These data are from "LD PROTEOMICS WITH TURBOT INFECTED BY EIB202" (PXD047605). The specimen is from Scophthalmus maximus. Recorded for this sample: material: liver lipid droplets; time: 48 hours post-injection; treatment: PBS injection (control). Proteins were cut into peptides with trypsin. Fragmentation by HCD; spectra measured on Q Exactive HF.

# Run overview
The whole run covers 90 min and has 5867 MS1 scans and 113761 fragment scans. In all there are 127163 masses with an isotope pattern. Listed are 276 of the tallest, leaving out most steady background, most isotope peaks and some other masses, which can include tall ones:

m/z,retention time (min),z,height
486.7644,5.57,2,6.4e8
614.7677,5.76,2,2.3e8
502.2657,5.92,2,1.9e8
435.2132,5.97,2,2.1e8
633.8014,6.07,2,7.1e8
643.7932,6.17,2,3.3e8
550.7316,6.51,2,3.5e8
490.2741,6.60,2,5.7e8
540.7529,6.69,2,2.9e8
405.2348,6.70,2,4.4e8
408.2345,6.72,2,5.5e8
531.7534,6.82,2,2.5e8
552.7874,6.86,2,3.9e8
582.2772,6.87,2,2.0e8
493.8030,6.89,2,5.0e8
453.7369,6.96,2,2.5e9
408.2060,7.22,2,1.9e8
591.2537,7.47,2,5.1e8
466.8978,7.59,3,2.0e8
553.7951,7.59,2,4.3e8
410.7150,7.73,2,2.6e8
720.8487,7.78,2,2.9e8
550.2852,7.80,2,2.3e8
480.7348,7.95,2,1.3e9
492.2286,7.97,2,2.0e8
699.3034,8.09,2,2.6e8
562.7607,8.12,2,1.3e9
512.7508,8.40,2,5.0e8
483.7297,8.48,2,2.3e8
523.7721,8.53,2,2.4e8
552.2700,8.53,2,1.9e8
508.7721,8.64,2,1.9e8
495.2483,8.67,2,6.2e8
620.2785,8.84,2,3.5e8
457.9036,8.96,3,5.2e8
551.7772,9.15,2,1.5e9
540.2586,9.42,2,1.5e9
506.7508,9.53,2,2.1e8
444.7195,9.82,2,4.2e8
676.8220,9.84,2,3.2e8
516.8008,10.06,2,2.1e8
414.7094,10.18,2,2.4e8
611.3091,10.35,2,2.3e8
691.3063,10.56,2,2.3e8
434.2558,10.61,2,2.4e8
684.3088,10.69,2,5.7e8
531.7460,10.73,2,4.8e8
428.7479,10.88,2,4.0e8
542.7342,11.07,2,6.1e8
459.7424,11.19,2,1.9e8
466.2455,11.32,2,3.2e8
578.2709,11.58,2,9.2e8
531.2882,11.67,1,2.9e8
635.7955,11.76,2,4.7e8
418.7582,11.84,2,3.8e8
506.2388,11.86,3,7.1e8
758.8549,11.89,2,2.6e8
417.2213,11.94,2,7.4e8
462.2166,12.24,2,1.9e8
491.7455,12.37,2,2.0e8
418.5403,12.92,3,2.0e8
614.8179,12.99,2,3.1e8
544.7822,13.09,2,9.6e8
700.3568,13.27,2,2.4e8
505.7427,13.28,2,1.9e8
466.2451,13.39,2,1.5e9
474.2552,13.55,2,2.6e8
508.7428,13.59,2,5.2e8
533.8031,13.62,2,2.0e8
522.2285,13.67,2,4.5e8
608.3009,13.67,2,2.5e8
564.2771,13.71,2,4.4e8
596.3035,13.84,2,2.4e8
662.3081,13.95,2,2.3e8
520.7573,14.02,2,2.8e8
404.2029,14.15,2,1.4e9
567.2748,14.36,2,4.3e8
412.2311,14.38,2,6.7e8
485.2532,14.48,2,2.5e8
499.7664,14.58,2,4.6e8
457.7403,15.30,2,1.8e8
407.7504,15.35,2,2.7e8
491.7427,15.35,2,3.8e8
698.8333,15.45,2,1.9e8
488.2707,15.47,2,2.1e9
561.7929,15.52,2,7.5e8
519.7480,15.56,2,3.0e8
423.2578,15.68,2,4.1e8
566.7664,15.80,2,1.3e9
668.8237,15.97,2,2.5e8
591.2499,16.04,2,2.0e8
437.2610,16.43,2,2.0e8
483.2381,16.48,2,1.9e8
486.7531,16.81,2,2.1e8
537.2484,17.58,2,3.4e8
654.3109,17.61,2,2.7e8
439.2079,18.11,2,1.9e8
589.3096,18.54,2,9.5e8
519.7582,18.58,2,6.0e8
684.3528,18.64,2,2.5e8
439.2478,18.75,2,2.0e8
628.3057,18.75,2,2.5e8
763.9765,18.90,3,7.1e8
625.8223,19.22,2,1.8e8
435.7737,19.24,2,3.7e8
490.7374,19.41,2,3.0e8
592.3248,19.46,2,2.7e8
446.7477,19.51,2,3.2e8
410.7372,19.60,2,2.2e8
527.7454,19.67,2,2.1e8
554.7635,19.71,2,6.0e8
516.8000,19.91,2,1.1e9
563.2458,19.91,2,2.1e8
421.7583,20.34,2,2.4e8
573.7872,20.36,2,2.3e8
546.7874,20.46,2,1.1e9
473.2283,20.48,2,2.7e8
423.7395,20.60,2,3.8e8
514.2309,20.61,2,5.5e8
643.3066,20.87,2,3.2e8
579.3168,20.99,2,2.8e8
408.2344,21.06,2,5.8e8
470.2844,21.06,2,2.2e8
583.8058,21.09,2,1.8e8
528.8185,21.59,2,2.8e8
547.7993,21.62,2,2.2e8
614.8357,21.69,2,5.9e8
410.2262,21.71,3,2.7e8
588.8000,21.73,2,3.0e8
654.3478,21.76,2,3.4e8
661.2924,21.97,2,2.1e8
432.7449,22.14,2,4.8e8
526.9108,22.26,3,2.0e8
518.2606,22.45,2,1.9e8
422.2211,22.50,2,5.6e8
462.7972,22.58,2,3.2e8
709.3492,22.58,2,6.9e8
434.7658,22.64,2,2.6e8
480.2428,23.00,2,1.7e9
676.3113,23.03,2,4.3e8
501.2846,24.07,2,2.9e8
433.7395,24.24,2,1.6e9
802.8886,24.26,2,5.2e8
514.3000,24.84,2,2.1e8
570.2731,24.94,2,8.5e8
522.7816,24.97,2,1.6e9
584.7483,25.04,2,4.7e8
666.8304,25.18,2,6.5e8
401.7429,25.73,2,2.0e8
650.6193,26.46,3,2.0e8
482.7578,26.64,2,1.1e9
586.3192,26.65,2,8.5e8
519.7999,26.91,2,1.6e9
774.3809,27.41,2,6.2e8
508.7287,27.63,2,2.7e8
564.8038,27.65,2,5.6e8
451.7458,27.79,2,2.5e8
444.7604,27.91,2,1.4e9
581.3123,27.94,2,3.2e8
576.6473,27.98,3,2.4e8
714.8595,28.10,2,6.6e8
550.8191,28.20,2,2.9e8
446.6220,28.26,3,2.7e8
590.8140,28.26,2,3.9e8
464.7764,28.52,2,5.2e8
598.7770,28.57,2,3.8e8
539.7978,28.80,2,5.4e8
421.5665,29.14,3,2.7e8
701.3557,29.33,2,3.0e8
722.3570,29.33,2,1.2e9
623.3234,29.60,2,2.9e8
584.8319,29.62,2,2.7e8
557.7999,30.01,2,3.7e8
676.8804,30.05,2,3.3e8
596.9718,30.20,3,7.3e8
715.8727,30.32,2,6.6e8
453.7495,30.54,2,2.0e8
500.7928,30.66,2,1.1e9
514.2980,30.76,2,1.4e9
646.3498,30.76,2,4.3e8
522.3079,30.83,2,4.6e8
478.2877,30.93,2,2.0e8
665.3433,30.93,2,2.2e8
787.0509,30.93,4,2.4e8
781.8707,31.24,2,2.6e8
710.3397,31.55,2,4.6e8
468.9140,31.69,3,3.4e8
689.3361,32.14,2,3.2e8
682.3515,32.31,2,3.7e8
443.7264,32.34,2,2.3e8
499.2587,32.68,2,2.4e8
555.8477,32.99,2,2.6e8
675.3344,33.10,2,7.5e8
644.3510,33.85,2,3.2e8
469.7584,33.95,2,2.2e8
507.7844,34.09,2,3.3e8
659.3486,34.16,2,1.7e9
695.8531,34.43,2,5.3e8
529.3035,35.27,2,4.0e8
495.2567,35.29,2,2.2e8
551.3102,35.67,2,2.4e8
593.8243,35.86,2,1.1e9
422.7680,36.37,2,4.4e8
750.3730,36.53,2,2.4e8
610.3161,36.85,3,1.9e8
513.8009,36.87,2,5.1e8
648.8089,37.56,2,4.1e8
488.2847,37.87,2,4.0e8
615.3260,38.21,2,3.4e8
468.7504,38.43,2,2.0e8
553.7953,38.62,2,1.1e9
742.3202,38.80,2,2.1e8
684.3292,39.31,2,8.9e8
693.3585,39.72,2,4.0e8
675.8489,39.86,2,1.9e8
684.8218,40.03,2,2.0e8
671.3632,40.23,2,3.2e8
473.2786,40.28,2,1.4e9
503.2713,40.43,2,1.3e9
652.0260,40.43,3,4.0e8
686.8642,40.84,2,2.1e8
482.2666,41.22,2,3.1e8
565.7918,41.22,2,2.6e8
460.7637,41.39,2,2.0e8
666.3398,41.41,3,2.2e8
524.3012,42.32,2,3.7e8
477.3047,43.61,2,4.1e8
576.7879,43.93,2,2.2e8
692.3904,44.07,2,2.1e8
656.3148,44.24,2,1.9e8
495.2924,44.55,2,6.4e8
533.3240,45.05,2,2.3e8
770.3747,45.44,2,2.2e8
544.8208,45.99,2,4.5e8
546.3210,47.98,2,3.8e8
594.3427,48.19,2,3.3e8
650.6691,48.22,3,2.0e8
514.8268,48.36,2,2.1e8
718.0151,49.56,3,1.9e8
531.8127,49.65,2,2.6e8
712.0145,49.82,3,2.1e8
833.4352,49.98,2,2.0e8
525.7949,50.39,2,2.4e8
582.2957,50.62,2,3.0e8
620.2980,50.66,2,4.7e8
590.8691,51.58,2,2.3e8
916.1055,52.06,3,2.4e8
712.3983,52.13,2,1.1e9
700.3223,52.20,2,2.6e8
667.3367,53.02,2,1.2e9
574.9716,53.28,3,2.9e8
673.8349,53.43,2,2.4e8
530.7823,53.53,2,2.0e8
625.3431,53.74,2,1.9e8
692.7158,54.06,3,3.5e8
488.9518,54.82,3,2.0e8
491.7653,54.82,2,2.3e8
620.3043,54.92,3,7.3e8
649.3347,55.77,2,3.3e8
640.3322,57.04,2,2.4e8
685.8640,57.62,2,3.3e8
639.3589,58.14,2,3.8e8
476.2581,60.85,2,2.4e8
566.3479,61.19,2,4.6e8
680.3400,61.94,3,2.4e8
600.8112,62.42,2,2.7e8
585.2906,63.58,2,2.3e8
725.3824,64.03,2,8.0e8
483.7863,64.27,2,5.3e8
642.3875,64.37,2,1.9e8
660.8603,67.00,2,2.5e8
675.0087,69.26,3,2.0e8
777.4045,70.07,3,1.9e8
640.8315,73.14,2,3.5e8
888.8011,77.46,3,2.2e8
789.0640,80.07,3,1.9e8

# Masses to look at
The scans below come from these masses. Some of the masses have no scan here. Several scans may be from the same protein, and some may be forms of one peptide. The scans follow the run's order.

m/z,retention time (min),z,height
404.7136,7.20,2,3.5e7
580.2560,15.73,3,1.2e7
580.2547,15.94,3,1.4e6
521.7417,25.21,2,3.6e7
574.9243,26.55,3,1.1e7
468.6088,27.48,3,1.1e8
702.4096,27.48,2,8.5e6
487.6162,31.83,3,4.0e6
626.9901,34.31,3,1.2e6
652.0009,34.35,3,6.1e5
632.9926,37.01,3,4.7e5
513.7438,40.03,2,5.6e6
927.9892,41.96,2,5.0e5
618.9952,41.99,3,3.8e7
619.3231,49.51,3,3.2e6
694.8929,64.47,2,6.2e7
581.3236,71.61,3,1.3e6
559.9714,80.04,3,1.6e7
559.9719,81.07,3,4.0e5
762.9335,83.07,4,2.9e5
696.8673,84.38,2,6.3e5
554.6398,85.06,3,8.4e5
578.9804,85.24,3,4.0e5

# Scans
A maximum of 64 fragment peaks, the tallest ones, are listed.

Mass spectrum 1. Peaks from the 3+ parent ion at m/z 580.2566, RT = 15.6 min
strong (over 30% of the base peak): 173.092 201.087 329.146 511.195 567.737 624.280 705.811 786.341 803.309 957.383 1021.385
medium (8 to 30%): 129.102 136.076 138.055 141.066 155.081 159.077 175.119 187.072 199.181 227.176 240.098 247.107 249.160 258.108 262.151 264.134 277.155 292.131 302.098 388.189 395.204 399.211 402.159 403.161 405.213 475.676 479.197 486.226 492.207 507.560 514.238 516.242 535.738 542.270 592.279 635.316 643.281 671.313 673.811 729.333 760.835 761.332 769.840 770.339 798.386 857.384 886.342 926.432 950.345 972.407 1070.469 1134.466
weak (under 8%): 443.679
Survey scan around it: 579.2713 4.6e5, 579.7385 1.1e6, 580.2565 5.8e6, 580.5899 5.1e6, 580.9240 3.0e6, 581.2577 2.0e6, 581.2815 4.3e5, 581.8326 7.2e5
Labelled peaks:
- 136.08: imm(Y)
- 173.09: a_2
- 175.12: y_1
- 199.18: int. LI-CO
- 201.09: b_2
- 227.18: int. LI
- 240.10: int. EQ-H2O
- 249.16: int. YL-CO
- 258.11: int. EQ
- 262.15: y_2
- 264.13: int. QY-CO
- 277.16: int. YL
- 292.13: int. QY
- 329.15: b_3
- 399.21: y_3
- 402.16: y_6 2+
- 405.21: int. QYL
- 443.68: y_7-CH4SO 2+
- 475.68: y_7 2+
- 479.20: y_8-CH4SO 2+
- 492.21: b_4
- 511.20: y_8 2+
- 514.24: y_4
- 535.74: y_9-CH4SO 2+
- 567.74: y_9 2+
- 592.28: y_10-CH4SO 2+
- 624.28: y_10 2+
- 643.28: y_5
- 673.81: y_11-CH4SO 2+
- 705.81: y_11 2+
- 760.84: y_12-H2O 2+
- 761.33: y_12-NH3 2+
- 769.84: y_12 2+
- 770.34: y_12 2+ isotope
- 803.31: y_6
- 886.34: y_7-CH4SO
- 950.35: y_7
- 957.38: y_8-CH4SO
- 1021.39: y_8
- 1070.47: y_9-CH4SO
- 1134.47: y_9
Ranked matches:
- AEQYLIAM[Oxidation]C[Carbamidomethyl]EDHSR (prob. 0.99)
Probable co-eluting peptide: ADDADEFGYR, 2+, precursor 579.74. Ions: b_2 187.07, b_3 302.10, y_3 395.20, y_4 542.27, y_5 671.31, y_6 786.34, y_7 857.38, y_8 972.41

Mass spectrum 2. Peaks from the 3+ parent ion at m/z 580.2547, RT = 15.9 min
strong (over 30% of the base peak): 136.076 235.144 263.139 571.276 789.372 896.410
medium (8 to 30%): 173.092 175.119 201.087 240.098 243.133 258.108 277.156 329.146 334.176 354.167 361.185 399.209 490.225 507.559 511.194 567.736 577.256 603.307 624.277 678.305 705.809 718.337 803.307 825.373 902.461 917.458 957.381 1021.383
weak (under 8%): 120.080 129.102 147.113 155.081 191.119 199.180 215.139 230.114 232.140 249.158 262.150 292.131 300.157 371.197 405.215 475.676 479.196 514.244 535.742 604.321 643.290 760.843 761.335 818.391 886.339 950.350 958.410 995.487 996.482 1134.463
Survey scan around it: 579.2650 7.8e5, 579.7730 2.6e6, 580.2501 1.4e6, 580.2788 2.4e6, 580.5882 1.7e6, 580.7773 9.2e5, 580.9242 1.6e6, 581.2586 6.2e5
The same precursor as scan 1 and at about the same time. The peaks in common include scan 1's y_7, y_7 2+, y_8, y_8 2+, y_9, y_9 2+, y_10 2+ and y_11 2+.
Labelled peaks:
- 136.08: imm(Y)
- 173.09: a_2
- 175.12: y_1
- 201.09: b_2
- 262.15: y_2
- 329.15: b_3
- 399.21: y_3
- 405.22: int. QYL
- 475.68: y_7 2+
- 479.20: y_8-CH4SO 2+
- 511.19: y_8 2+
- 567.74: y_9 2+
- 624.28: y_10 2+
- 705.81: y_11 2+
- 760.84: y_12-H2O 2+
- 761.34: y_12-NH3 2+
- 803.31: y_6
- 950.35: y_7
- 957.38: y_8-CH4SO
- 1021.38: y_8
- 1134.46: y_9
Ranked matches:
- AEQYLIAM[Oxidation]C[Carbamidomethyl]EDHSR (prob. 0.99)

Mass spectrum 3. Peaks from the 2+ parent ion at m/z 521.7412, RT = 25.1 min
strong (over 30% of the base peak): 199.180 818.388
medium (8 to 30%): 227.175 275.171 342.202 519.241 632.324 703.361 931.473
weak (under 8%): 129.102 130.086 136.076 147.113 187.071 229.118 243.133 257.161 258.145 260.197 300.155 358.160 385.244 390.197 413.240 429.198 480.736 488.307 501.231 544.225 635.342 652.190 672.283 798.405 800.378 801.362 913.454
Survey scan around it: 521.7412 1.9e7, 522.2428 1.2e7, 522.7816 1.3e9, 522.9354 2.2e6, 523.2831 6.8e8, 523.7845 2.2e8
Labelled peaks:
- 129.10: y_1-H2O
- 130.09: y_1-NH3
- 136.08: imm(Y)
- 147.11: y_1
- 260.20: y_2
- 488.31: y_4
- 635.34: y_5
- 652.19: b_5-H2O
- 798.41: y_6
Ranked matches:
- EDYM[Oxidation]DIIK (prob. 0.90)

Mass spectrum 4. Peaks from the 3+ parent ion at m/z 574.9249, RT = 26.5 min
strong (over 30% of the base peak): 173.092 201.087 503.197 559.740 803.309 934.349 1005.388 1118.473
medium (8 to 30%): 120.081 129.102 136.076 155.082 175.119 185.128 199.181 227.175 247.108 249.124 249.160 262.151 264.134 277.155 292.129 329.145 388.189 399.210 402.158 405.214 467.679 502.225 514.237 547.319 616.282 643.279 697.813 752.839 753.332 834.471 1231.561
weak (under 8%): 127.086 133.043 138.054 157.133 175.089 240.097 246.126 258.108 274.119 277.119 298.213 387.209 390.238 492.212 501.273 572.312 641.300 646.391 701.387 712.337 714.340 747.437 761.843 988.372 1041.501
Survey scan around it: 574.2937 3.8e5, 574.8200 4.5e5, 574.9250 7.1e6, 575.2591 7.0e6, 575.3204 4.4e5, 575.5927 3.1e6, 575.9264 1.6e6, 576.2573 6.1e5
Against scan 2, this peptide measures about 15.99 Da lighter. Shared peaks include that scan's b_2, b_3, y_1, y_2, y_3 and y_6. Moved by the same mass, divided by the ion's charge: that scan's y_7 to 934.35, y_7 2+ to 467.68, y_8 to 1005.39, y_8 2+ to 503.20, y_9 to 1118.47.
Labelled peaks:
- 133.04: imm(C(cam))
- 136.08: imm(Y)
- 157.13: int. IA-CO
- 173.09: a_2
- 175.12: y_1
- 185.13: int. IA
- 199.18: int. LI-CO
- 201.09: b_2
- 227.18: int. LI
- 240.10: int. EQ-H2O
- 249.16: int. YL-CO
- 258.11: int. EQ
- 262.15: y_2
- 264.13: int. QY-CO
- 277.16: int. YL
- 292.13: int. QY
- 298.21: int. LIA
- 329.15: b_3
- 390.24: int. YLI
- 399.21: y_3
- 402.16: y_6 2+
- 405.21: int. QYL
- 467.68: y_7 2+
- 492.21: b_4
- 503.20: y_8 2+
- 514.24: y_4
- 559.74: y_9 2+
- 616.28: y_10 2+
- 643.28: y_5
- 697.81: y_11 2+
- 752.84: y_12-H2O 2+
- 753.33: y_12-NH3 2+
- 761.84: y_12 2+
- 803.31: y_6
- 934.35: y_7
- 1005.39: y_8
- 1118.47: y_9
- 1231.56: y_10
Ranked matches:
- AEQYLIAMC[Carbamidomethyl]EDHSR (prob. 0.99)

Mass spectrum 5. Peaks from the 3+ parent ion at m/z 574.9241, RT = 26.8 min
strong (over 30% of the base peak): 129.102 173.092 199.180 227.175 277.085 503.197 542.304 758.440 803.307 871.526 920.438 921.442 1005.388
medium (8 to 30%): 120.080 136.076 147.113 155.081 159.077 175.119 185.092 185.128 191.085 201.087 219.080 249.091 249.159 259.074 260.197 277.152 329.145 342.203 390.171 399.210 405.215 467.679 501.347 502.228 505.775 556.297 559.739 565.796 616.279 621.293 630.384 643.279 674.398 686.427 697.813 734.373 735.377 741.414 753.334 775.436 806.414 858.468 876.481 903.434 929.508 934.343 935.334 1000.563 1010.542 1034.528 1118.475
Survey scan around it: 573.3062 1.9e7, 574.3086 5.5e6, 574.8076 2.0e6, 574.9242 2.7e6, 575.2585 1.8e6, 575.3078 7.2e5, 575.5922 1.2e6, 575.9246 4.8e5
The same precursor as scan 4 and at about the same time. The peaks in common include that scan's y_7, y_7 2+, y_8, y_8 2+, y_9, y_9 2+, y_10 2+ and y_11 2+.
Labelled peaks:
- 136.08: imm(Y)
- 173.09: a_2
- 175.12: y_1
- 201.09: b_2
- 329.15: b_3
- 399.21: y_3
- 405.22: int. QYL
- 467.68: y_7 2+
- 503.20: y_8 2+
- 559.74: y_9 2+
- 616.28: y_10 2+
- 643.28: y_5
- 697.81: y_11 2+
- 753.33: y_12-NH3 2+
- 803.31: y_6
- 903.43: b_8-NH3
- 934.34: y_7
- 1005.39: y_8
- 1118.48: y_9
Ranked matches:
- AEQYLIAMC[Carbamidomethyl]EDHSR (prob. 0.99)

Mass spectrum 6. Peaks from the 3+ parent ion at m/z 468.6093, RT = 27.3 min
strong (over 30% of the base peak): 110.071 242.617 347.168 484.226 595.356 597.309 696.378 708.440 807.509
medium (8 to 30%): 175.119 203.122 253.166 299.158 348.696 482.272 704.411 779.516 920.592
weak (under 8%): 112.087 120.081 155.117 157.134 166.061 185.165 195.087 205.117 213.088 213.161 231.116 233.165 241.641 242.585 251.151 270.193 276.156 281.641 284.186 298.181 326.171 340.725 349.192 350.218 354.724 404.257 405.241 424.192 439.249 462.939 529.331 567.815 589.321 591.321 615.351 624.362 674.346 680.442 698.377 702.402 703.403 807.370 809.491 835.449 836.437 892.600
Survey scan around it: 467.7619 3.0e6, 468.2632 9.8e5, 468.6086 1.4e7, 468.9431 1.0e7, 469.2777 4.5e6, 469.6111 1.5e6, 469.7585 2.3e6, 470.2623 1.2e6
Labelled peaks:
- 110.07: imm(H)
- 112.09: imm(R-NH3)
- 175.12: y_1
- 185.17: int. LV-CO
- 195.09: int. HG
- 213.09: int. PD
- 213.16: int. LV
- 241.64: b_4 2+
- 242.62: y_4 2+
- 251.15: int. IH
- 253.17: b_2-NH3
- 270.19: b_2
- 298.18: b_5 2+
- 299.16: y_5 2+
- 326.17: int. PDI
- 347.17: y_3
- 348.70: y_6 2+
- 350.22: b_3-NH3
- 354.72: b_6 2+
- 404.26: b_7 2+
- 482.27: b_4
- 484.23: y_4
- 529.33: b_9 2+
- 567.82: y_10 2+
- 595.36: b_5
- 597.31: y_5
- 615.35: b_11 2+
- 680.44: a_6
- 696.38: y_6
- 708.44: b_6
- 779.52: a_7
- 807.51: b_7
- 892.60: a_8
- 920.59: b_8
Ranked matches:
- LRPDILVIHGDR (prob. 0.99)

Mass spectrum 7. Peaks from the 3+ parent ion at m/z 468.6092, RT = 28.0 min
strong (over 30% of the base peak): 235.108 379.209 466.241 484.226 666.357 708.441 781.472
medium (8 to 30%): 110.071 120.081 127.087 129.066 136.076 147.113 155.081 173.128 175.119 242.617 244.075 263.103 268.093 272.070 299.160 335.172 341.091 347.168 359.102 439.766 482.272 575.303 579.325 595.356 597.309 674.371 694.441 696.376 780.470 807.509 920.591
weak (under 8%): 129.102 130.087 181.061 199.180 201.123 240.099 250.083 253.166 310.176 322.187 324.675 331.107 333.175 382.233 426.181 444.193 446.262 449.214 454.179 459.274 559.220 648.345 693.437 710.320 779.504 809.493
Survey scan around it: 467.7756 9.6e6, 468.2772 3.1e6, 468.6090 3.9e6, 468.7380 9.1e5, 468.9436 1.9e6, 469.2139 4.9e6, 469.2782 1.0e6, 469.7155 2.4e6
Same precursor as scan 6. Shared peaks include that scan's b_8, y_1, y_3, y_4, y_4 2+, y_5, y_5 2+ and y_6.
Labelled peaks:
- 110.07: imm(H)
- 127.09: b_2-NH3 2+
- 175.12: y_1
- 242.62: y_4 2+
- 253.17: b_2-NH3
- 299.16: y_5 2+
- 347.17: y_3
- 482.27: b_4
- 484.23: y_4
- 595.36: b_5
- 597.31: y_5
- 696.38: y_6
- 708.44: b_6
- 807.51: b_7
- 920.59: b_8
Ranked matches:
- LRPDILVIHGDR (prob. 0.99)

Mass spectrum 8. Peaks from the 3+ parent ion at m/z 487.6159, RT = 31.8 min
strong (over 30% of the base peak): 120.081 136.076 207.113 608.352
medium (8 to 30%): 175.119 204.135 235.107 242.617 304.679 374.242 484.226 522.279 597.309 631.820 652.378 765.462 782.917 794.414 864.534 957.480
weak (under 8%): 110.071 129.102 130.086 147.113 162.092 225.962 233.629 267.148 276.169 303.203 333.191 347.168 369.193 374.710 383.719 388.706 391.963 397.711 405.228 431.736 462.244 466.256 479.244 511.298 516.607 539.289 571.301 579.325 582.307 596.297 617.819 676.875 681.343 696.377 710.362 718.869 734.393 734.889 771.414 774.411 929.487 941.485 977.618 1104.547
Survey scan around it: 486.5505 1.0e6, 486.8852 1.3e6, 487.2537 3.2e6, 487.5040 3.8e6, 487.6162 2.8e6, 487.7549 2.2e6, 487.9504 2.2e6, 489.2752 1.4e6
Labelled peaks:
- 110.07: imm(H)
- 175.12: y_1
- 242.62: y_4 2+
- 347.17: y_3
- 484.23: y_4
- 511.30: a_4
- 539.29: b_4
- 597.31: y_5
- 652.38: b_5
- 696.38: y_6
- 765.46: b_6
- 864.53: b_7
- 977.62: b_8
Ranked matches:
- [Carbamidomethyl]-LRPDILVIHGDR (prob. 0.30)
- LRPD[Carbamidomethyl]ILVIHGDR (prob. 0.15)
Localization is not certain.

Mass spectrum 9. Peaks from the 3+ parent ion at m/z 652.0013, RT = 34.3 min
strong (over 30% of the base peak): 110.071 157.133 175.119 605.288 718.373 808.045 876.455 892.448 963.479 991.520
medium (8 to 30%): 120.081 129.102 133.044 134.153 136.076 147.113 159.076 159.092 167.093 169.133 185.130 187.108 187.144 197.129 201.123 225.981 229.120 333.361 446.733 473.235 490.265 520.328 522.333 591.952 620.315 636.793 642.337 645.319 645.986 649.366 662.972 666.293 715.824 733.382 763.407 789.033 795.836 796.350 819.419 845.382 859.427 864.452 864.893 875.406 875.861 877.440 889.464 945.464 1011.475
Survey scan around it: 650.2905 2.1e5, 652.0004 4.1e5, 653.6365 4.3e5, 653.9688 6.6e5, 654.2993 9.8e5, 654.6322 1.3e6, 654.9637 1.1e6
Labelled peaks:
- 110.07: imm(H)
- 159.08: int. GT
- 175.12: y_1
- 187.11: int. VS
- 201.12: int. SI
- 229.12: int. VE
- 446.73: b_8 2+
- 473.24: y_4-NH3
- 490.27: y_4
- 520.33: b_4
- 605.29: y_5
- 645.99: precursor-H2O 3+
- 649.37: b_5
- 718.37: y_6
- 763.41: b_7
- 819.42: y_7
- 859.43: y_8-NH3
- 864.45: a_8
- 876.46: y_8
- 892.45: b_8
- 945.46: y_9-H2O
- 963.48: y_9
- 991.52: b_9
Ranked matches:
- ILH[Carbamidomethyl]VEGGEVSGTIDDSIR (prob. 0.40)
- [Carbamidomethyl]-ILHVEGGEVSGTIDDSIR (prob. 0.25)
Localization is not certain.

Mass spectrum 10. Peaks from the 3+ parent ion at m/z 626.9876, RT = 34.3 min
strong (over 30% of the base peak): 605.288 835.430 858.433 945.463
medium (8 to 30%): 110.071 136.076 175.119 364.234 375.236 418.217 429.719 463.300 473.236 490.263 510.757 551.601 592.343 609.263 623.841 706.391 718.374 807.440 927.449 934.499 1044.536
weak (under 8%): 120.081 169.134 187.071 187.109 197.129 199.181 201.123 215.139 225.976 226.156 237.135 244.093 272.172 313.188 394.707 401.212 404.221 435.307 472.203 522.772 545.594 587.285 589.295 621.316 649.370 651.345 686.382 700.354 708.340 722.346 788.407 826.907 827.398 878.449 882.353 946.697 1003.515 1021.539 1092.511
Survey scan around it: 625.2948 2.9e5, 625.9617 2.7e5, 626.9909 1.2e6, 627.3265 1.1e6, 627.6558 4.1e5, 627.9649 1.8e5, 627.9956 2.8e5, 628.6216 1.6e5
Labelled peaks:
- 110.07: imm(H)
- 169.13: int. T[Dehydrated]I-CO
- 175.12: y_1
- 187.07: int. EG
- 187.11: int. VS
- 197.13: int. T[Dehydrated]I
- 199.18: a_2
- 201.12: int. SI
- 237.14: int. HV
- 244.09: int. EGG
- 364.23: b_3
- 375.24: y_3
- 401.21: y_7 2+
- 418.22: b_8 2+
- 429.72: y_8 2+
- 435.31: a_4
- 463.30: b_4
- 473.24: y_9 2+
- 490.26: y_4
- 522.77: y_10 2+
- 551.60: y_16 3+
- 587.29: y_11 2+
- 589.30: y_17 3+
- 592.34: b_5
- 605.29: y_5
- 621.32: precursor-NH3 3+
- 649.37: b_6
- 700.35: y_6-H2O
- 706.39: b_7
- 718.37: y_6
- 807.44: a_8
- 826.91: y_16 2+
- 835.43: b_8
- 858.43: y_8
- 927.45: y_9-H2O
- 934.50: b_9
- 945.46: y_9
- 1003.52: b_10-H2O
- 1021.54: b_10
- 1044.54: y_10
Ranked matches:
- ILHVEGGEVSGT[Dehydrated]IDDSIR (prob. 0.85)

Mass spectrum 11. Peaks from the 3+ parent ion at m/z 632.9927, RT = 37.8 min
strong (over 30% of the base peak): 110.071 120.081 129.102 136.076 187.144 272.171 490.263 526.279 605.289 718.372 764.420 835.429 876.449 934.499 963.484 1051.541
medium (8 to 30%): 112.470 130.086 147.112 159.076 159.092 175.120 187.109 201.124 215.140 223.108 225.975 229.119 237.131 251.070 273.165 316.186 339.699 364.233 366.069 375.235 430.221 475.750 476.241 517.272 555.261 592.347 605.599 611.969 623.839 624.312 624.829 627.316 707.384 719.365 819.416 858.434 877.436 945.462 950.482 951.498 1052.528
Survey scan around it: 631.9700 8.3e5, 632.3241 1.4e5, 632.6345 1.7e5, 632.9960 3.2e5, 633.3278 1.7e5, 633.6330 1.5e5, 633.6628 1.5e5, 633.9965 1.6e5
Compared with scan 10, this peptide measures about 18.02 Da heavier. The peaks in common include that scan's b_5, b_8, b_9, y_1, y_3, y_4, y_5 and y_6. Shifted by that mass: scan 10's y_8 to 876.45, y_9 to 963.48.
Labelled peaks:
- 110.07: imm(H)
- 175.12: y_1
- 316.19: b_6-H2O 2+
- 364.23: b_3
- 375.24: y_3
- 490.26: y_4
- 592.35: b_5
- 605.29: y_5
- 627.32: precursor-NH3 3+
- 718.37: y_6
- 819.42: y_7
- 835.43: b_8
- 858.43: y_8-H2O
- 876.45: y_8
- 934.50: b_9
- 945.46: y_9-H2O
- 963.48: y_9
Ranked matches:
- ILHVEGGEVSGTIDDSIR (prob. 0.99)

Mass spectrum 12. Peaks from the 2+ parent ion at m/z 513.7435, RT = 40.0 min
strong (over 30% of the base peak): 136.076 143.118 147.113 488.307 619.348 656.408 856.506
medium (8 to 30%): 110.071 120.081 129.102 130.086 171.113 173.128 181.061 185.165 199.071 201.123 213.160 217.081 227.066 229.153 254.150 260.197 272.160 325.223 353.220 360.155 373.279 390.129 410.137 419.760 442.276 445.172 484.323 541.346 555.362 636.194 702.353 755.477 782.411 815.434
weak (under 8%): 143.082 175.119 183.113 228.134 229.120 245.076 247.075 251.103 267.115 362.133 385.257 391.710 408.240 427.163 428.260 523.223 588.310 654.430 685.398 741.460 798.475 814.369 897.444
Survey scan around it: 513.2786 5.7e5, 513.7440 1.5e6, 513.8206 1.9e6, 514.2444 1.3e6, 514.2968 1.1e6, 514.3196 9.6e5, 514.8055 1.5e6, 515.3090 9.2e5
Relative to scan 3, this peptide measures about 16.00 Da lighter. Recurring here: scan 3's y_1, y_2 and y_4. Shifted by that mass: that scan's y_5 to 619.35, y_6 to 782.41.
Labelled peaks:
- 129.10: y_1-H2O
- 130.09: y_1-NH3
- 136.08: imm(Y)
- 147.11: y_1
- 217.08: a_2
- 227.07: b_2-H2O
- 245.08: b_2
- 260.20: y_2
- 373.28: y_3
- 390.13: b_3-H2O
- 391.71: y_6 2+
- 410.14: int. DYM
- 488.31: y_4
- 523.22: int. YMDI
- 619.35: y_5
- 636.19: b_5-H2O
- 782.41: y_6
- 897.44: y_7
Ranked matches:
- EDYMDIIK (prob. 0.99)
Probable co-eluting peptide: AVDSLVPIGR, 2+, precursor 513.80. Ions: b_2 171.11, y_1 175.12, y_4 442.28, y_5 541.35, y_6 654.43, y_7 741.46

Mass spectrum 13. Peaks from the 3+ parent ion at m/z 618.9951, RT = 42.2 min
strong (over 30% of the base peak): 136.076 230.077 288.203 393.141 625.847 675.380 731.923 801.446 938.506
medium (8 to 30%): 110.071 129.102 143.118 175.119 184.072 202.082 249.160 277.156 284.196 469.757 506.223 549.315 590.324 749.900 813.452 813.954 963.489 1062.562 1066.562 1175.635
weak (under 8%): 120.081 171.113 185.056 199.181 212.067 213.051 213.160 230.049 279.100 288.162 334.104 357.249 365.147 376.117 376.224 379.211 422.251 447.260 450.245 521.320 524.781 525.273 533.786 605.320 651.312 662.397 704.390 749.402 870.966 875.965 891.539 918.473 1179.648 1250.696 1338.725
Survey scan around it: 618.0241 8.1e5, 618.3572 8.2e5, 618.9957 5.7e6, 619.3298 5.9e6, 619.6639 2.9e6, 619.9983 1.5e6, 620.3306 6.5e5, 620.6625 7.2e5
Labelled peaks:
- 110.07: imm(H)
- 136.08: imm(Y)
- 143.12: int. VA-CO
- 171.11: int. VA
- 175.12: y_1
- 202.08: a_2
- 212.07: b_2-H2O
- 213.05: b_2-NH3
- 213.16: int. IV
- 230.08: b_2
- 249.16: int. YI-CO
- 277.16: int. YI
- 284.20: int. IVA
- 288.20: y_2
- 365.15: a_3
- 376.12: b_3-NH3
- 376.22: int. YIV
- 379.21: int. LQH
- 393.14: b_3
- 447.26: int. YIVA
- 450.25: int. ALQH
- 469.76: y_8 2+
- 506.22: b_4
- 524.78: y_9-H2O 2+
- 525.27: y_9-NH3 2+
- 533.79: y_9 2+
- 590.32: y_10 2+
- 605.32: y_5
- 625.85: y_11 2+
- 675.38: y_12 2+
- 704.39: y_6
- 731.92: y_13 2+
- 801.45: y_7
- 813.45: y_14 2+
- 813.95: y_14 2+ isotope
- 870.97: y_15 2+
- 938.51: y_8
- 1066.56: y_9
- 1179.65: y_10
- 1250.70: y_11
Ranked matches:
- NDYIVALQHPVTTDIR (prob. 0.99)

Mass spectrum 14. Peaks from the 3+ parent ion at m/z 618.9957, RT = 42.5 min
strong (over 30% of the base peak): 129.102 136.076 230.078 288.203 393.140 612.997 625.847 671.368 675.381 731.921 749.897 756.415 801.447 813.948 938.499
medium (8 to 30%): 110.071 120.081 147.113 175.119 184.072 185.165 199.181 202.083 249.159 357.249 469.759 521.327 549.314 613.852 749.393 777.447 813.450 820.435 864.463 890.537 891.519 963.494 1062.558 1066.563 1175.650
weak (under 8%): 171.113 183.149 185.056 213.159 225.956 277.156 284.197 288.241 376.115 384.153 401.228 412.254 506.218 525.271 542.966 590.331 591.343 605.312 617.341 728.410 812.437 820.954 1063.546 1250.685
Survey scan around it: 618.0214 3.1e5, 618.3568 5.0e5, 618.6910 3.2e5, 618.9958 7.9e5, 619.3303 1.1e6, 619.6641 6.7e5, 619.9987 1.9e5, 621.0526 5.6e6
Same precursor as scan 13 and at about the same time. Recurring here: scan 13's y_8 2+, y_9, y_10 2+, y_11, y_11 2+, y_12 2+, y_13 2+ and y_14 2+.
Labelled peaks:
- 110.07: imm(H)
- 136.08: imm(Y)
- 171.11: int. VA
- 175.12: y_1
- 185.17: int. IV-CO
- 202.08: a_2
- 213.16: int. IV
- 230.08: b_2
- 249.16: int. YI-CO
- 277.16: int. YI
- 284.20: int. IVA
- 288.20: y_2
- 376.12: b_3-NH3
- 393.14: b_3
- 401.23: y_7 2+
- 412.25: int. VALQ
- 469.76: y_8 2+
- 525.27: y_9-NH3 2+
- 590.33: y_10 2+
- 613.00: precursor-H2O 3+
- 625.85: y_11 2+
- 675.38: y_12 2+
- 731.92: y_13 2+
- 801.45: y_7
- 813.45: y_14 2+
- 938.50: y_8
- 1066.56: y_9
- 1250.69: y_11
Ranked matches:
- NDYIVALQHPVTTDIR (prob. 0.99)

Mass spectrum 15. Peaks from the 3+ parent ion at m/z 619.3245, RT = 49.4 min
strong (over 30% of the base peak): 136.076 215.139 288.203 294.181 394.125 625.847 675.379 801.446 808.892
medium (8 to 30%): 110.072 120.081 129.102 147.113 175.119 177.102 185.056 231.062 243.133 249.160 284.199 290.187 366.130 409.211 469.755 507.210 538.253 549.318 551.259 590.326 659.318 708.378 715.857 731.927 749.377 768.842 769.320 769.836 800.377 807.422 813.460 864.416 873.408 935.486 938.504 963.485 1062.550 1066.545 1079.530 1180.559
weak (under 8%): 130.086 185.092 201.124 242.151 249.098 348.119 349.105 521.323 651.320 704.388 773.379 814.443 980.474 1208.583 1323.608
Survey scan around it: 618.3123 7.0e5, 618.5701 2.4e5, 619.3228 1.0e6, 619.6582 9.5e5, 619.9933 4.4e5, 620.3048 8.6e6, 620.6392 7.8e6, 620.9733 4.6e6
Compared with scan 14, this peptide measures about 0.99 Da heavier. Recurring here: scan 14's y_7, y_8, y_8 2+, y_10 2+, y_11 2+, y_12 2+, y_13 2+ and y_14 2+. Shifted by that mass: scan 14's b_2 to 231.06, b_3 to 394.13.
Labelled peaks:
- 110.07: imm(H)
- 136.08: imm(Y)
- 175.12: y_1
- 201.12: int. VT
- 231.06: b_2
- 242.15: int. LQ
- 284.20: int. IVA
- 288.20: y_2
- 366.13: a_3
- 394.13: b_3
- 469.76: y_8 2+
- 507.21: b_4
- 590.33: y_10 2+
- 625.85: y_11 2+
- 675.38: y_12 2+
- 704.39: y_6
- 731.93: y_13 2+
- 773.38: b_7-NH3
- 801.45: y_7
- 813.46: y_14 2+
- 938.50: y_8
Ranked matches:
- N[Deamidated]DYIVALQHPVTTDIR (prob. 0.95)

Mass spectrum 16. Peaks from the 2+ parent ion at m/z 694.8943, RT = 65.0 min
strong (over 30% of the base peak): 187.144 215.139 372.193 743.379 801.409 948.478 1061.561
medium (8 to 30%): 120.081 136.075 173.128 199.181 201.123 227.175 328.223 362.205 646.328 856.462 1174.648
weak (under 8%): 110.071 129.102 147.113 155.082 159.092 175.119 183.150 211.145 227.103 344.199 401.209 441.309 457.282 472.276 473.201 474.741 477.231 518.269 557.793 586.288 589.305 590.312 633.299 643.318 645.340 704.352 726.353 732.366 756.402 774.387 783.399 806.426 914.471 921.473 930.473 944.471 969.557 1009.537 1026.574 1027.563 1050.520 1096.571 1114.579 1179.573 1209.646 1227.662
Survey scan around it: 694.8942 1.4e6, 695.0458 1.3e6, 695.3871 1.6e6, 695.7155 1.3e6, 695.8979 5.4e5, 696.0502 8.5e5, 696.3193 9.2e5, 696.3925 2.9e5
Labelled peaks:
- 120.08: imm(F)
- 129.10: y_1-H2O
- 147.11: y_1
- 187.14: a_2
- 199.18: int. LI-CO
- 215.14: b_2
- 227.18: int. LI
- 328.22: b_3
- 362.21: y_4
- 401.21: y_8 2+
- 441.31: b_4
- 474.74: y_9 2+
- 477.23: y_5
- 590.31: y_6
- 704.35: y_7
- 783.40: y_8-H2O
- 801.41: y_8
- 930.47: y_9-H2O
- 948.48: y_9
- 1061.56: y_10
- 1174.65: y_11
Ranked matches:
- TLILFPNIDAGSK (prob. 0.99)

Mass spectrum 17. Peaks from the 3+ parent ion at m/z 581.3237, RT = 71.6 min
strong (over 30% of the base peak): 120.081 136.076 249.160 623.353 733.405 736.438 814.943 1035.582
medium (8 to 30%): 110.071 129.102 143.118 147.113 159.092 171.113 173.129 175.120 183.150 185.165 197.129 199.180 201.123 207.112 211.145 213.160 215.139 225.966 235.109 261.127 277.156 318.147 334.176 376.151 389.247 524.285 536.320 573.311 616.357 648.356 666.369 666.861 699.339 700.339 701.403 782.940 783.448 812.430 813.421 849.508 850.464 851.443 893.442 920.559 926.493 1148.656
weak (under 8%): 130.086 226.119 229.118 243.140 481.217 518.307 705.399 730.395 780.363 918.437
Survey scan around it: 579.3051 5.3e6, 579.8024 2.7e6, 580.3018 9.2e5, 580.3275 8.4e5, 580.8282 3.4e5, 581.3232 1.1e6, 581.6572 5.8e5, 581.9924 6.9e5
Labelled peaks:
- 120.08: imm(F)
- 129.10: y_1-H2O
- 130.09: y_1-NH3
- 136.08: imm(Y)
- 143.12: int. GL-CO
- 147.11: y_1
- 171.11: int. GL
- 173.13: int. LS-CO
- 201.12: int. LS
- 207.11: int. SF-CO
- 229.12: int. LD
- 235.11: int. SF
- 249.16: a_2
- 261.13: int. LM[Oxidation]
- 277.16: b_2
- 318.15: int. GLM[Oxidation]
- 334.18: b_3
- 389.25: y_3
- 518.31: y_4-H2O
- 536.32: y_4
- 616.36: y_11-CH4SO 2+
- 623.35: y_5
- 648.36: y_11 2+
- 733.41: y_13 2+
- 736.44: y_6
- 782.94: y_14-CH4SO 2+
- 783.45: y_14-CH4SO 2+ isotope
- 814.94: y_14 2+
- 849.51: y_7
- 893.44: b_8
- 920.56: y_8
- 1035.58: y_9
- 1148.66: y_10
Ranked matches:
- IYGLM[Oxidation]LDALLSFNKK (prob. 0.99)

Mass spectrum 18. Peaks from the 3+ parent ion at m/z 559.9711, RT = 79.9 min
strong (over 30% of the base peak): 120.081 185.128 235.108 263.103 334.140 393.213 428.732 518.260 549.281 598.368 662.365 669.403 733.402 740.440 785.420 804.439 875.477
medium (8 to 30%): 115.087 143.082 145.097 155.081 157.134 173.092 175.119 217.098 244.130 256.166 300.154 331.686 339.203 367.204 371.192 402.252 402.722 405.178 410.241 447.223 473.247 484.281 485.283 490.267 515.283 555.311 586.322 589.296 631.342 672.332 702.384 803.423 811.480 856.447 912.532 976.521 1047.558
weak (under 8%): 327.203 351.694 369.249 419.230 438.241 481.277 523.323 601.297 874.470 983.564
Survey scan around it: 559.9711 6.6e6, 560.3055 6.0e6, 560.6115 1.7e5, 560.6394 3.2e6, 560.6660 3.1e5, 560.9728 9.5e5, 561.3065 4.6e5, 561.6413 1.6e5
Labelled peaks:
- 115.09: int. AA-CO
- 120.08: imm(F)
- 143.08: int. AA
- 145.10: int. AT-CO
- 155.08: int. AT-H2O
- 157.13: int. AL-CO
- 173.09: int. AT
- 175.12: y_1
- 185.13: int. AL
- 235.11: a_2
- 244.13: int. ATA
- 256.17: int. ALA
- 263.10: b_2
- 300.15: int. DAL
- 327.20: int. AAAL
- 331.69: y_5 2+
- 334.14: b_3
- 367.20: y_6 2+
- 369.25: int. ALAL
- 371.19: int. DALA
- 402.72: y_7 2+
- 419.23: a_4
- 438.24: y_8 2+
- 447.22: b_4
- 485.28: y_4-CH4SO
- 490.27: a_5
- 515.28: y_10-H2O 2+
- 518.26: b_5
- 549.28: y_4
- 598.37: y_5-CH4SO
- 631.34: b_6
- 662.37: y_5
- 669.40: y_6-CH4SO
- 702.38: b_7
- 733.40: y_6
- 740.44: y_7-CH4SO
- 785.42: b_8-H2O
- 803.42: b_8
- 804.44: y_7
- 811.48: y_8-CH4SO
- 874.47: b_9
- 875.48: y_8
- 912.53: y_9-CH4SO
- 976.52: y_9
- 983.56: y_10-CH4SO
- 1047.56: y_10
Ranked matches:
- FDALALATAAALM[Oxidation]NIR (prob. 0.99)

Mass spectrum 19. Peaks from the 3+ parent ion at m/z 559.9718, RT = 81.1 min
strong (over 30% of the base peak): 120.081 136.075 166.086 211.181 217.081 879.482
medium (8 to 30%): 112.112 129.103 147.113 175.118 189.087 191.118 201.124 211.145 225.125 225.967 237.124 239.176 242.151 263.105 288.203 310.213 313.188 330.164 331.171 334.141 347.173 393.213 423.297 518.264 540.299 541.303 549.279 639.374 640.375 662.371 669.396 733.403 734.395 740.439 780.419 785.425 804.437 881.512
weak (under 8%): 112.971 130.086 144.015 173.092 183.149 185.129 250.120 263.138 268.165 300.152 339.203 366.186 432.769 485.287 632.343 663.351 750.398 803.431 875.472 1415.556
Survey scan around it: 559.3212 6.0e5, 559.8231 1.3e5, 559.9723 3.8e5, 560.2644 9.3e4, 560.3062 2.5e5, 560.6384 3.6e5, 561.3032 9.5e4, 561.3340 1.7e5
Same precursor as scan 18. Recurring here: that scan's b_5, b_8, y_1, y_4, y_5, y_6, y_7 and y_8.
Labelled peaks:
- 120.08: imm(F)
- 175.12: y_1
- 263.11: b_2
- 288.20: y_2
- 334.14: b_3
- 485.29: y_4-CH4SO
- 518.26: b_5
- 549.28: y_4
- 662.37: y_5
- 733.40: y_6
- 740.44: y_7-CH4SO
- 785.43: b_8-H2O
- 803.43: b_8
- 804.44: y_7
- 875.47: y_8
Ranked matches:
- FDALALATAAALM[Oxidation]NIR (prob. 0.99)

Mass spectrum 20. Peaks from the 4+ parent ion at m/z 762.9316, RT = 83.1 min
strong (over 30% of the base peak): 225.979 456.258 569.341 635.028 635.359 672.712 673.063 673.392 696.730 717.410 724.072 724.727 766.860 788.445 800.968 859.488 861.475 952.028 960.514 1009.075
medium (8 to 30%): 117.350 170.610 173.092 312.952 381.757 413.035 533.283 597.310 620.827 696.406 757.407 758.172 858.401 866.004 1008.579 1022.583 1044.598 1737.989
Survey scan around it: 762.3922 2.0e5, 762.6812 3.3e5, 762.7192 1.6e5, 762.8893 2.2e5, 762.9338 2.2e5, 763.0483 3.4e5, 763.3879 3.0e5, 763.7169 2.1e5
Labelled peaks:
- 533.28: y_4
- 635.03: b_17 3+
- 635.36: b_17 3+ isotope
- 672.71: b_18 3+
- 696.41: b_19 3+
- 717.41: y_6
- 758.17: precursor-NH3 4+
- 788.45: y_7
- 859.49: y_8
- 952.03: b_17 2+
- 960.51: y_9
- 1008.58: b_18 2+
- 1009.08: b_18 2+ isotope
Ranked matches:
- LRPDILVIHGDRFDALALATAAALMNIR via the M+2 peak (prob. 0.90)

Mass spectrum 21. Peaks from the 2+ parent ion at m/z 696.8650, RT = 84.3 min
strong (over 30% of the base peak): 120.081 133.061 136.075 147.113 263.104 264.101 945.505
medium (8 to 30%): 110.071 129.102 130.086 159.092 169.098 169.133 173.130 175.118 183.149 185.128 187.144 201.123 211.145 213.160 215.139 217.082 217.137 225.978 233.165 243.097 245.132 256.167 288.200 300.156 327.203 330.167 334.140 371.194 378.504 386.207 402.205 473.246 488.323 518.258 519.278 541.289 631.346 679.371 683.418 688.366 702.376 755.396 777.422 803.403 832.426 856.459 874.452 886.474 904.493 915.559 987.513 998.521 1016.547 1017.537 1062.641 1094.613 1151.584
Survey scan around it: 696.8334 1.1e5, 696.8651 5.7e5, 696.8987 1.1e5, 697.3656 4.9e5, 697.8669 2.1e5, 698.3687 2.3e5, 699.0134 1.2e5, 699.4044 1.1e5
Compared with scan 18, this peptide measures about 285.18 Da lighter. Shared peaks include scan 18's b_2, b_3, b_5, b_6, b_7 and b_9. Moved by the same mass: scan 18's y_4 to 264.10 (y_2 here).
Labelled peaks:
- 120.08: imm(F)
- 133.06: y_1
- 256.17: int. ALA
- 263.10: b_2
- 264.10: y_2
- 300.16: int. DAL
- 327.20: int. AAAL
- 334.14: b_3
- 371.19: int. DALA
- 518.26: b_5
- 631.35: b_6
- 702.38: b_7
- 856.46: b_9-H2O
- 874.45: b_9
- 945.51: b_10
- 998.52: b_11-H2O
- 1016.55: b_11
Ranked matches:
- FDALALATAAALMN (prob. 0.99)

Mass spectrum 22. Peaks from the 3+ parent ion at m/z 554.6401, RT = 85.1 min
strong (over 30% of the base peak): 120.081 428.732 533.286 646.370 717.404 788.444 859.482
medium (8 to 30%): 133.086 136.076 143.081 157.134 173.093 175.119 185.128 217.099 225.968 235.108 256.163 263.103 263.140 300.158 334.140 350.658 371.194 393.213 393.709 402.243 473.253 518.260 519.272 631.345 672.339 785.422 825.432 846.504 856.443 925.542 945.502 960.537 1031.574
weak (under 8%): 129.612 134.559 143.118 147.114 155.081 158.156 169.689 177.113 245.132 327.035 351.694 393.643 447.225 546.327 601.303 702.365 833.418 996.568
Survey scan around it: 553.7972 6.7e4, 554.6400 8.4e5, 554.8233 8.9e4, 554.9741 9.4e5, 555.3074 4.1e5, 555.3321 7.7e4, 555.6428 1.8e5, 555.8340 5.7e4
Against scan 18, this peptide measures about 15.99 Da lighter. Recurring here: that scan's b_2, b_3, b_4, b_5, b_6 and y_1. Shifted by that mass: scan 18's y_4 to 533.29, y_5 to 646.37, y_6 to 717.40, y_7 to 788.44, y_8 to 859.48.
Labelled peaks:
- 120.08: imm(F)
- 143.08: int. AA
- 155.08: int. AT-H2O
- 157.13: int. AL-CO
- 173.09: int. AT
- 175.12: y_1
- 185.13: int. AL
- 235.11: a_2
- 245.13: int. LM
- 256.16: int. ALA
- 263.10: b_2
- 300.16: int. DAL
- 334.14: b_3
- 371.19: int. DALA
- 402.24: y_3
- 447.23: b_4
- 518.26: b_5
- 533.29: y_4
- 631.35: b_6
- 646.37: y_5
- 717.40: y_6
- 785.42: b_8-H2O
- 788.44: y_7
- 859.48: y_8
- 945.50: b_10
- 960.54: y_9
- 1031.57: y_10
Ranked matches:
- FDALALATAAALMNIR (prob. 0.99)

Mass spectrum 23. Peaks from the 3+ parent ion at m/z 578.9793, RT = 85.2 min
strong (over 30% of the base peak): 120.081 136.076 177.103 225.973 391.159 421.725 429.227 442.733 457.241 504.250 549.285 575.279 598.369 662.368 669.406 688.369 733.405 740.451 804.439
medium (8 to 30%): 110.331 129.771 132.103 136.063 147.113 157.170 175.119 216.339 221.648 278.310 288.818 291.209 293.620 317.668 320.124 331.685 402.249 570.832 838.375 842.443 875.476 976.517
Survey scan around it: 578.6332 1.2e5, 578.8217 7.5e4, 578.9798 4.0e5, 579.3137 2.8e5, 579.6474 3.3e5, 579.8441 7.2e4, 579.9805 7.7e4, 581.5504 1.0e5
Compared with scan 19, the neutral mass is about 57.02 Da heavier. Recurring here: that scan's y_1, y_4, y_5, y_6, y_7 and y_8. Shifted by that mass: that scan's b_2 to 320.12, b_3 to 391.16, b_5 to 575.28.
Labelled peaks:
- 120.08: imm(F)
- 175.12: y_1
- 177.10: a_1
- 320.12: b_2
- 331.69: y_5 2+
- 391.16: b_3
- 402.25: y_3
- 504.25: b_4
- 549.29: y_4
- 575.28: b_5
- 598.37: y_5-CH4SO
- 662.37: y_5
- 669.41: y_6-CH4SO
- 688.37: b_6
- 733.41: y_6
- 804.44: y_7
- 842.44: b_8-H2O
- 875.48: y_8
- 976.52: y_9
Ranked matches:
- [Carbamidomethyl]-FDALALATAAALM[Oxidation]NIR (prob. 0.70)

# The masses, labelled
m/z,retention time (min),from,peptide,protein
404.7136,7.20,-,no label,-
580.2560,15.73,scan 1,AEQYLIAM[Oxidation]C[Carbamidomethyl]EDHSR,Bifunctional UDP-N-acetylglucosamine 2-epimerase/N-acetylmannosamine kinase (A0A2U9BPI2)
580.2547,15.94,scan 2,AEQYLIAM[Oxidation]C[Carbamidomethyl]EDHSR,Bifunctional UDP-N-acetylglucosamine 2-epimerase/N-acetylmannosamine kinase (A0A2U9BPI2)
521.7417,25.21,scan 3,EDYM[Oxidation]DIIK,Bifunctional UDP-N-acetylglucosamine 2-epimerase/N-acetylmannosamine kinase (A0A2U9BPI2)
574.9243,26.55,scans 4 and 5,AEQYLIAMC[Carbamidomethyl]EDHSR,Bifunctional UDP-N-acetylglucosamine 2-epimerase/N-acetylmannosamine kinase (A0A2U9BPI2)
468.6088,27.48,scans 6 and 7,LRPDILVIHGDR,Bifunctional UDP-N-acetylglucosamine 2-epimerase/N-acetylmannosamine kinase (A0A2U9BPI2)
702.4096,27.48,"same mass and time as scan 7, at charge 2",LRPDILVIHGDR,Bifunctional UDP-N-acetylglucosamine 2-epimerase/N-acetylmannosamine kinase (A0A2U9BPI2)
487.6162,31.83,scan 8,[Carbamidomethyl]-LRPDILVIHGDR (only a guess),"Bifunctional UDP-N-acetylglucosamine 2-epimerase/N-acetylmannosamine kinase (A0A2U9BPI2), if the peptide is right"
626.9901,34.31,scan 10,ILHVEGGEVSGT[Dehydrated]IDDSIR,Bifunctional UDP-N-acetylglucosamine 2-epimerase/N-acetylmannosamine kinase (A0A2U9BPI2)
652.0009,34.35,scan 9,ILH[Carbamidomethyl]VEGGEVSGTIDDSIR (only a guess),"Bifunctional UDP-N-acetylglucosamine 2-epimerase/N-acetylmannosamine kinase (A0A2U9BPI2), if the peptide is right"
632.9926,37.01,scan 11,ILHVEGGEVSGTIDDSIR,Bifunctional UDP-N-acetylglucosamine 2-epimerase/N-acetylmannosamine kinase (A0A2U9BPI2)
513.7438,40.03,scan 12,EDYMDIIK,Bifunctional UDP-N-acetylglucosamine 2-epimerase/N-acetylmannosamine kinase (A0A2U9BPI2)
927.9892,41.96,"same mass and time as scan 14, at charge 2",NDYIVALQHPVTTDIR,Bifunctional UDP-N-acetylglucosamine 2-epimerase/N-acetylmannosamine kinase (A0A2U9BPI2)
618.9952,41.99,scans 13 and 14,NDYIVALQHPVTTDIR,Bifunctional UDP-N-acetylglucosamine 2-epimerase/N-acetylmannosamine kinase (A0A2U9BPI2)
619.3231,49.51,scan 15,N[Deamidated]DYIVALQHPVTTDIR,Bifunctional UDP-N-acetylglucosamine 2-epimerase/N-acetylmannosamine kinase (A0A2U9BPI2)
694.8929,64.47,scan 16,TLILFPNIDAGSK,Bifunctional UDP-N-acetylglucosamine 2-epimerase/N-acetylmannosamine kinase (A0A2U9BPI2)
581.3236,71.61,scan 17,IYGLM[Oxidation]LDALLSFNKK,Bifunctional UDP-N-acetylglucosamine 2-epimerase/N-acetylmannosamine kinase (A0A2U9BPI2)
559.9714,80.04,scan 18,FDALALATAAALM[Oxidation]NIR,Bifunctional UDP-N-acetylglucosamine 2-epimerase/N-acetylmannosamine kinase (A0A2U9BPI2)
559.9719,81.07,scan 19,FDALALATAAALM[Oxidation]NIR,Bifunctional UDP-N-acetylglucosamine 2-epimerase/N-acetylmannosamine kinase (A0A2U9BPI2)
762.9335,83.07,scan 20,LRPDILVIHGDRFDALALATAAALMNIR via the M+2 peak,Bifunctional UDP-N-acetylglucosamine 2-epimerase/N-acetylmannosamine kinase (A0A2U9BPI2)
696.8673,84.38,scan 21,FDALALATAAALMN,Bifunctional UDP-N-acetylglucosamine 2-epimerase/N-acetylmannosamine kinase (A0A2U9BPI2)
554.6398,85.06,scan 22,FDALALATAAALMNIR,Bifunctional UDP-N-acetylglucosamine 2-epimerase/N-acetylmannosamine kinase (A0A2U9BPI2)
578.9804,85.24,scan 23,[Carbamidomethyl]-FDALALATAAALM[Oxidation]NIR (uncertain),"Bifunctional UDP-N-acetylglucosamine 2-epimerase/N-acetylmannosamine kinase (A0A2U9BPI2), if the peptide is right"

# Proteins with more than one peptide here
- Scans 1, 2, 3, 4, 5, 6, 7, 10, 11, 12, 13, 14, 15, 16, 17, 18, 19, 20, 21 and 22: 10 peptides of Bifunctional UDP-N-acetylglucosamine 2-epimerase/N-acetylmannosamine kinase (SMAX5B_007359, A0A2U9BPI2). These scans cover residues 150-195, 212-225, 244-251, 261-276 and 281-308 of its 1017 residues. Scans 8, 9 and 23 may belong here too.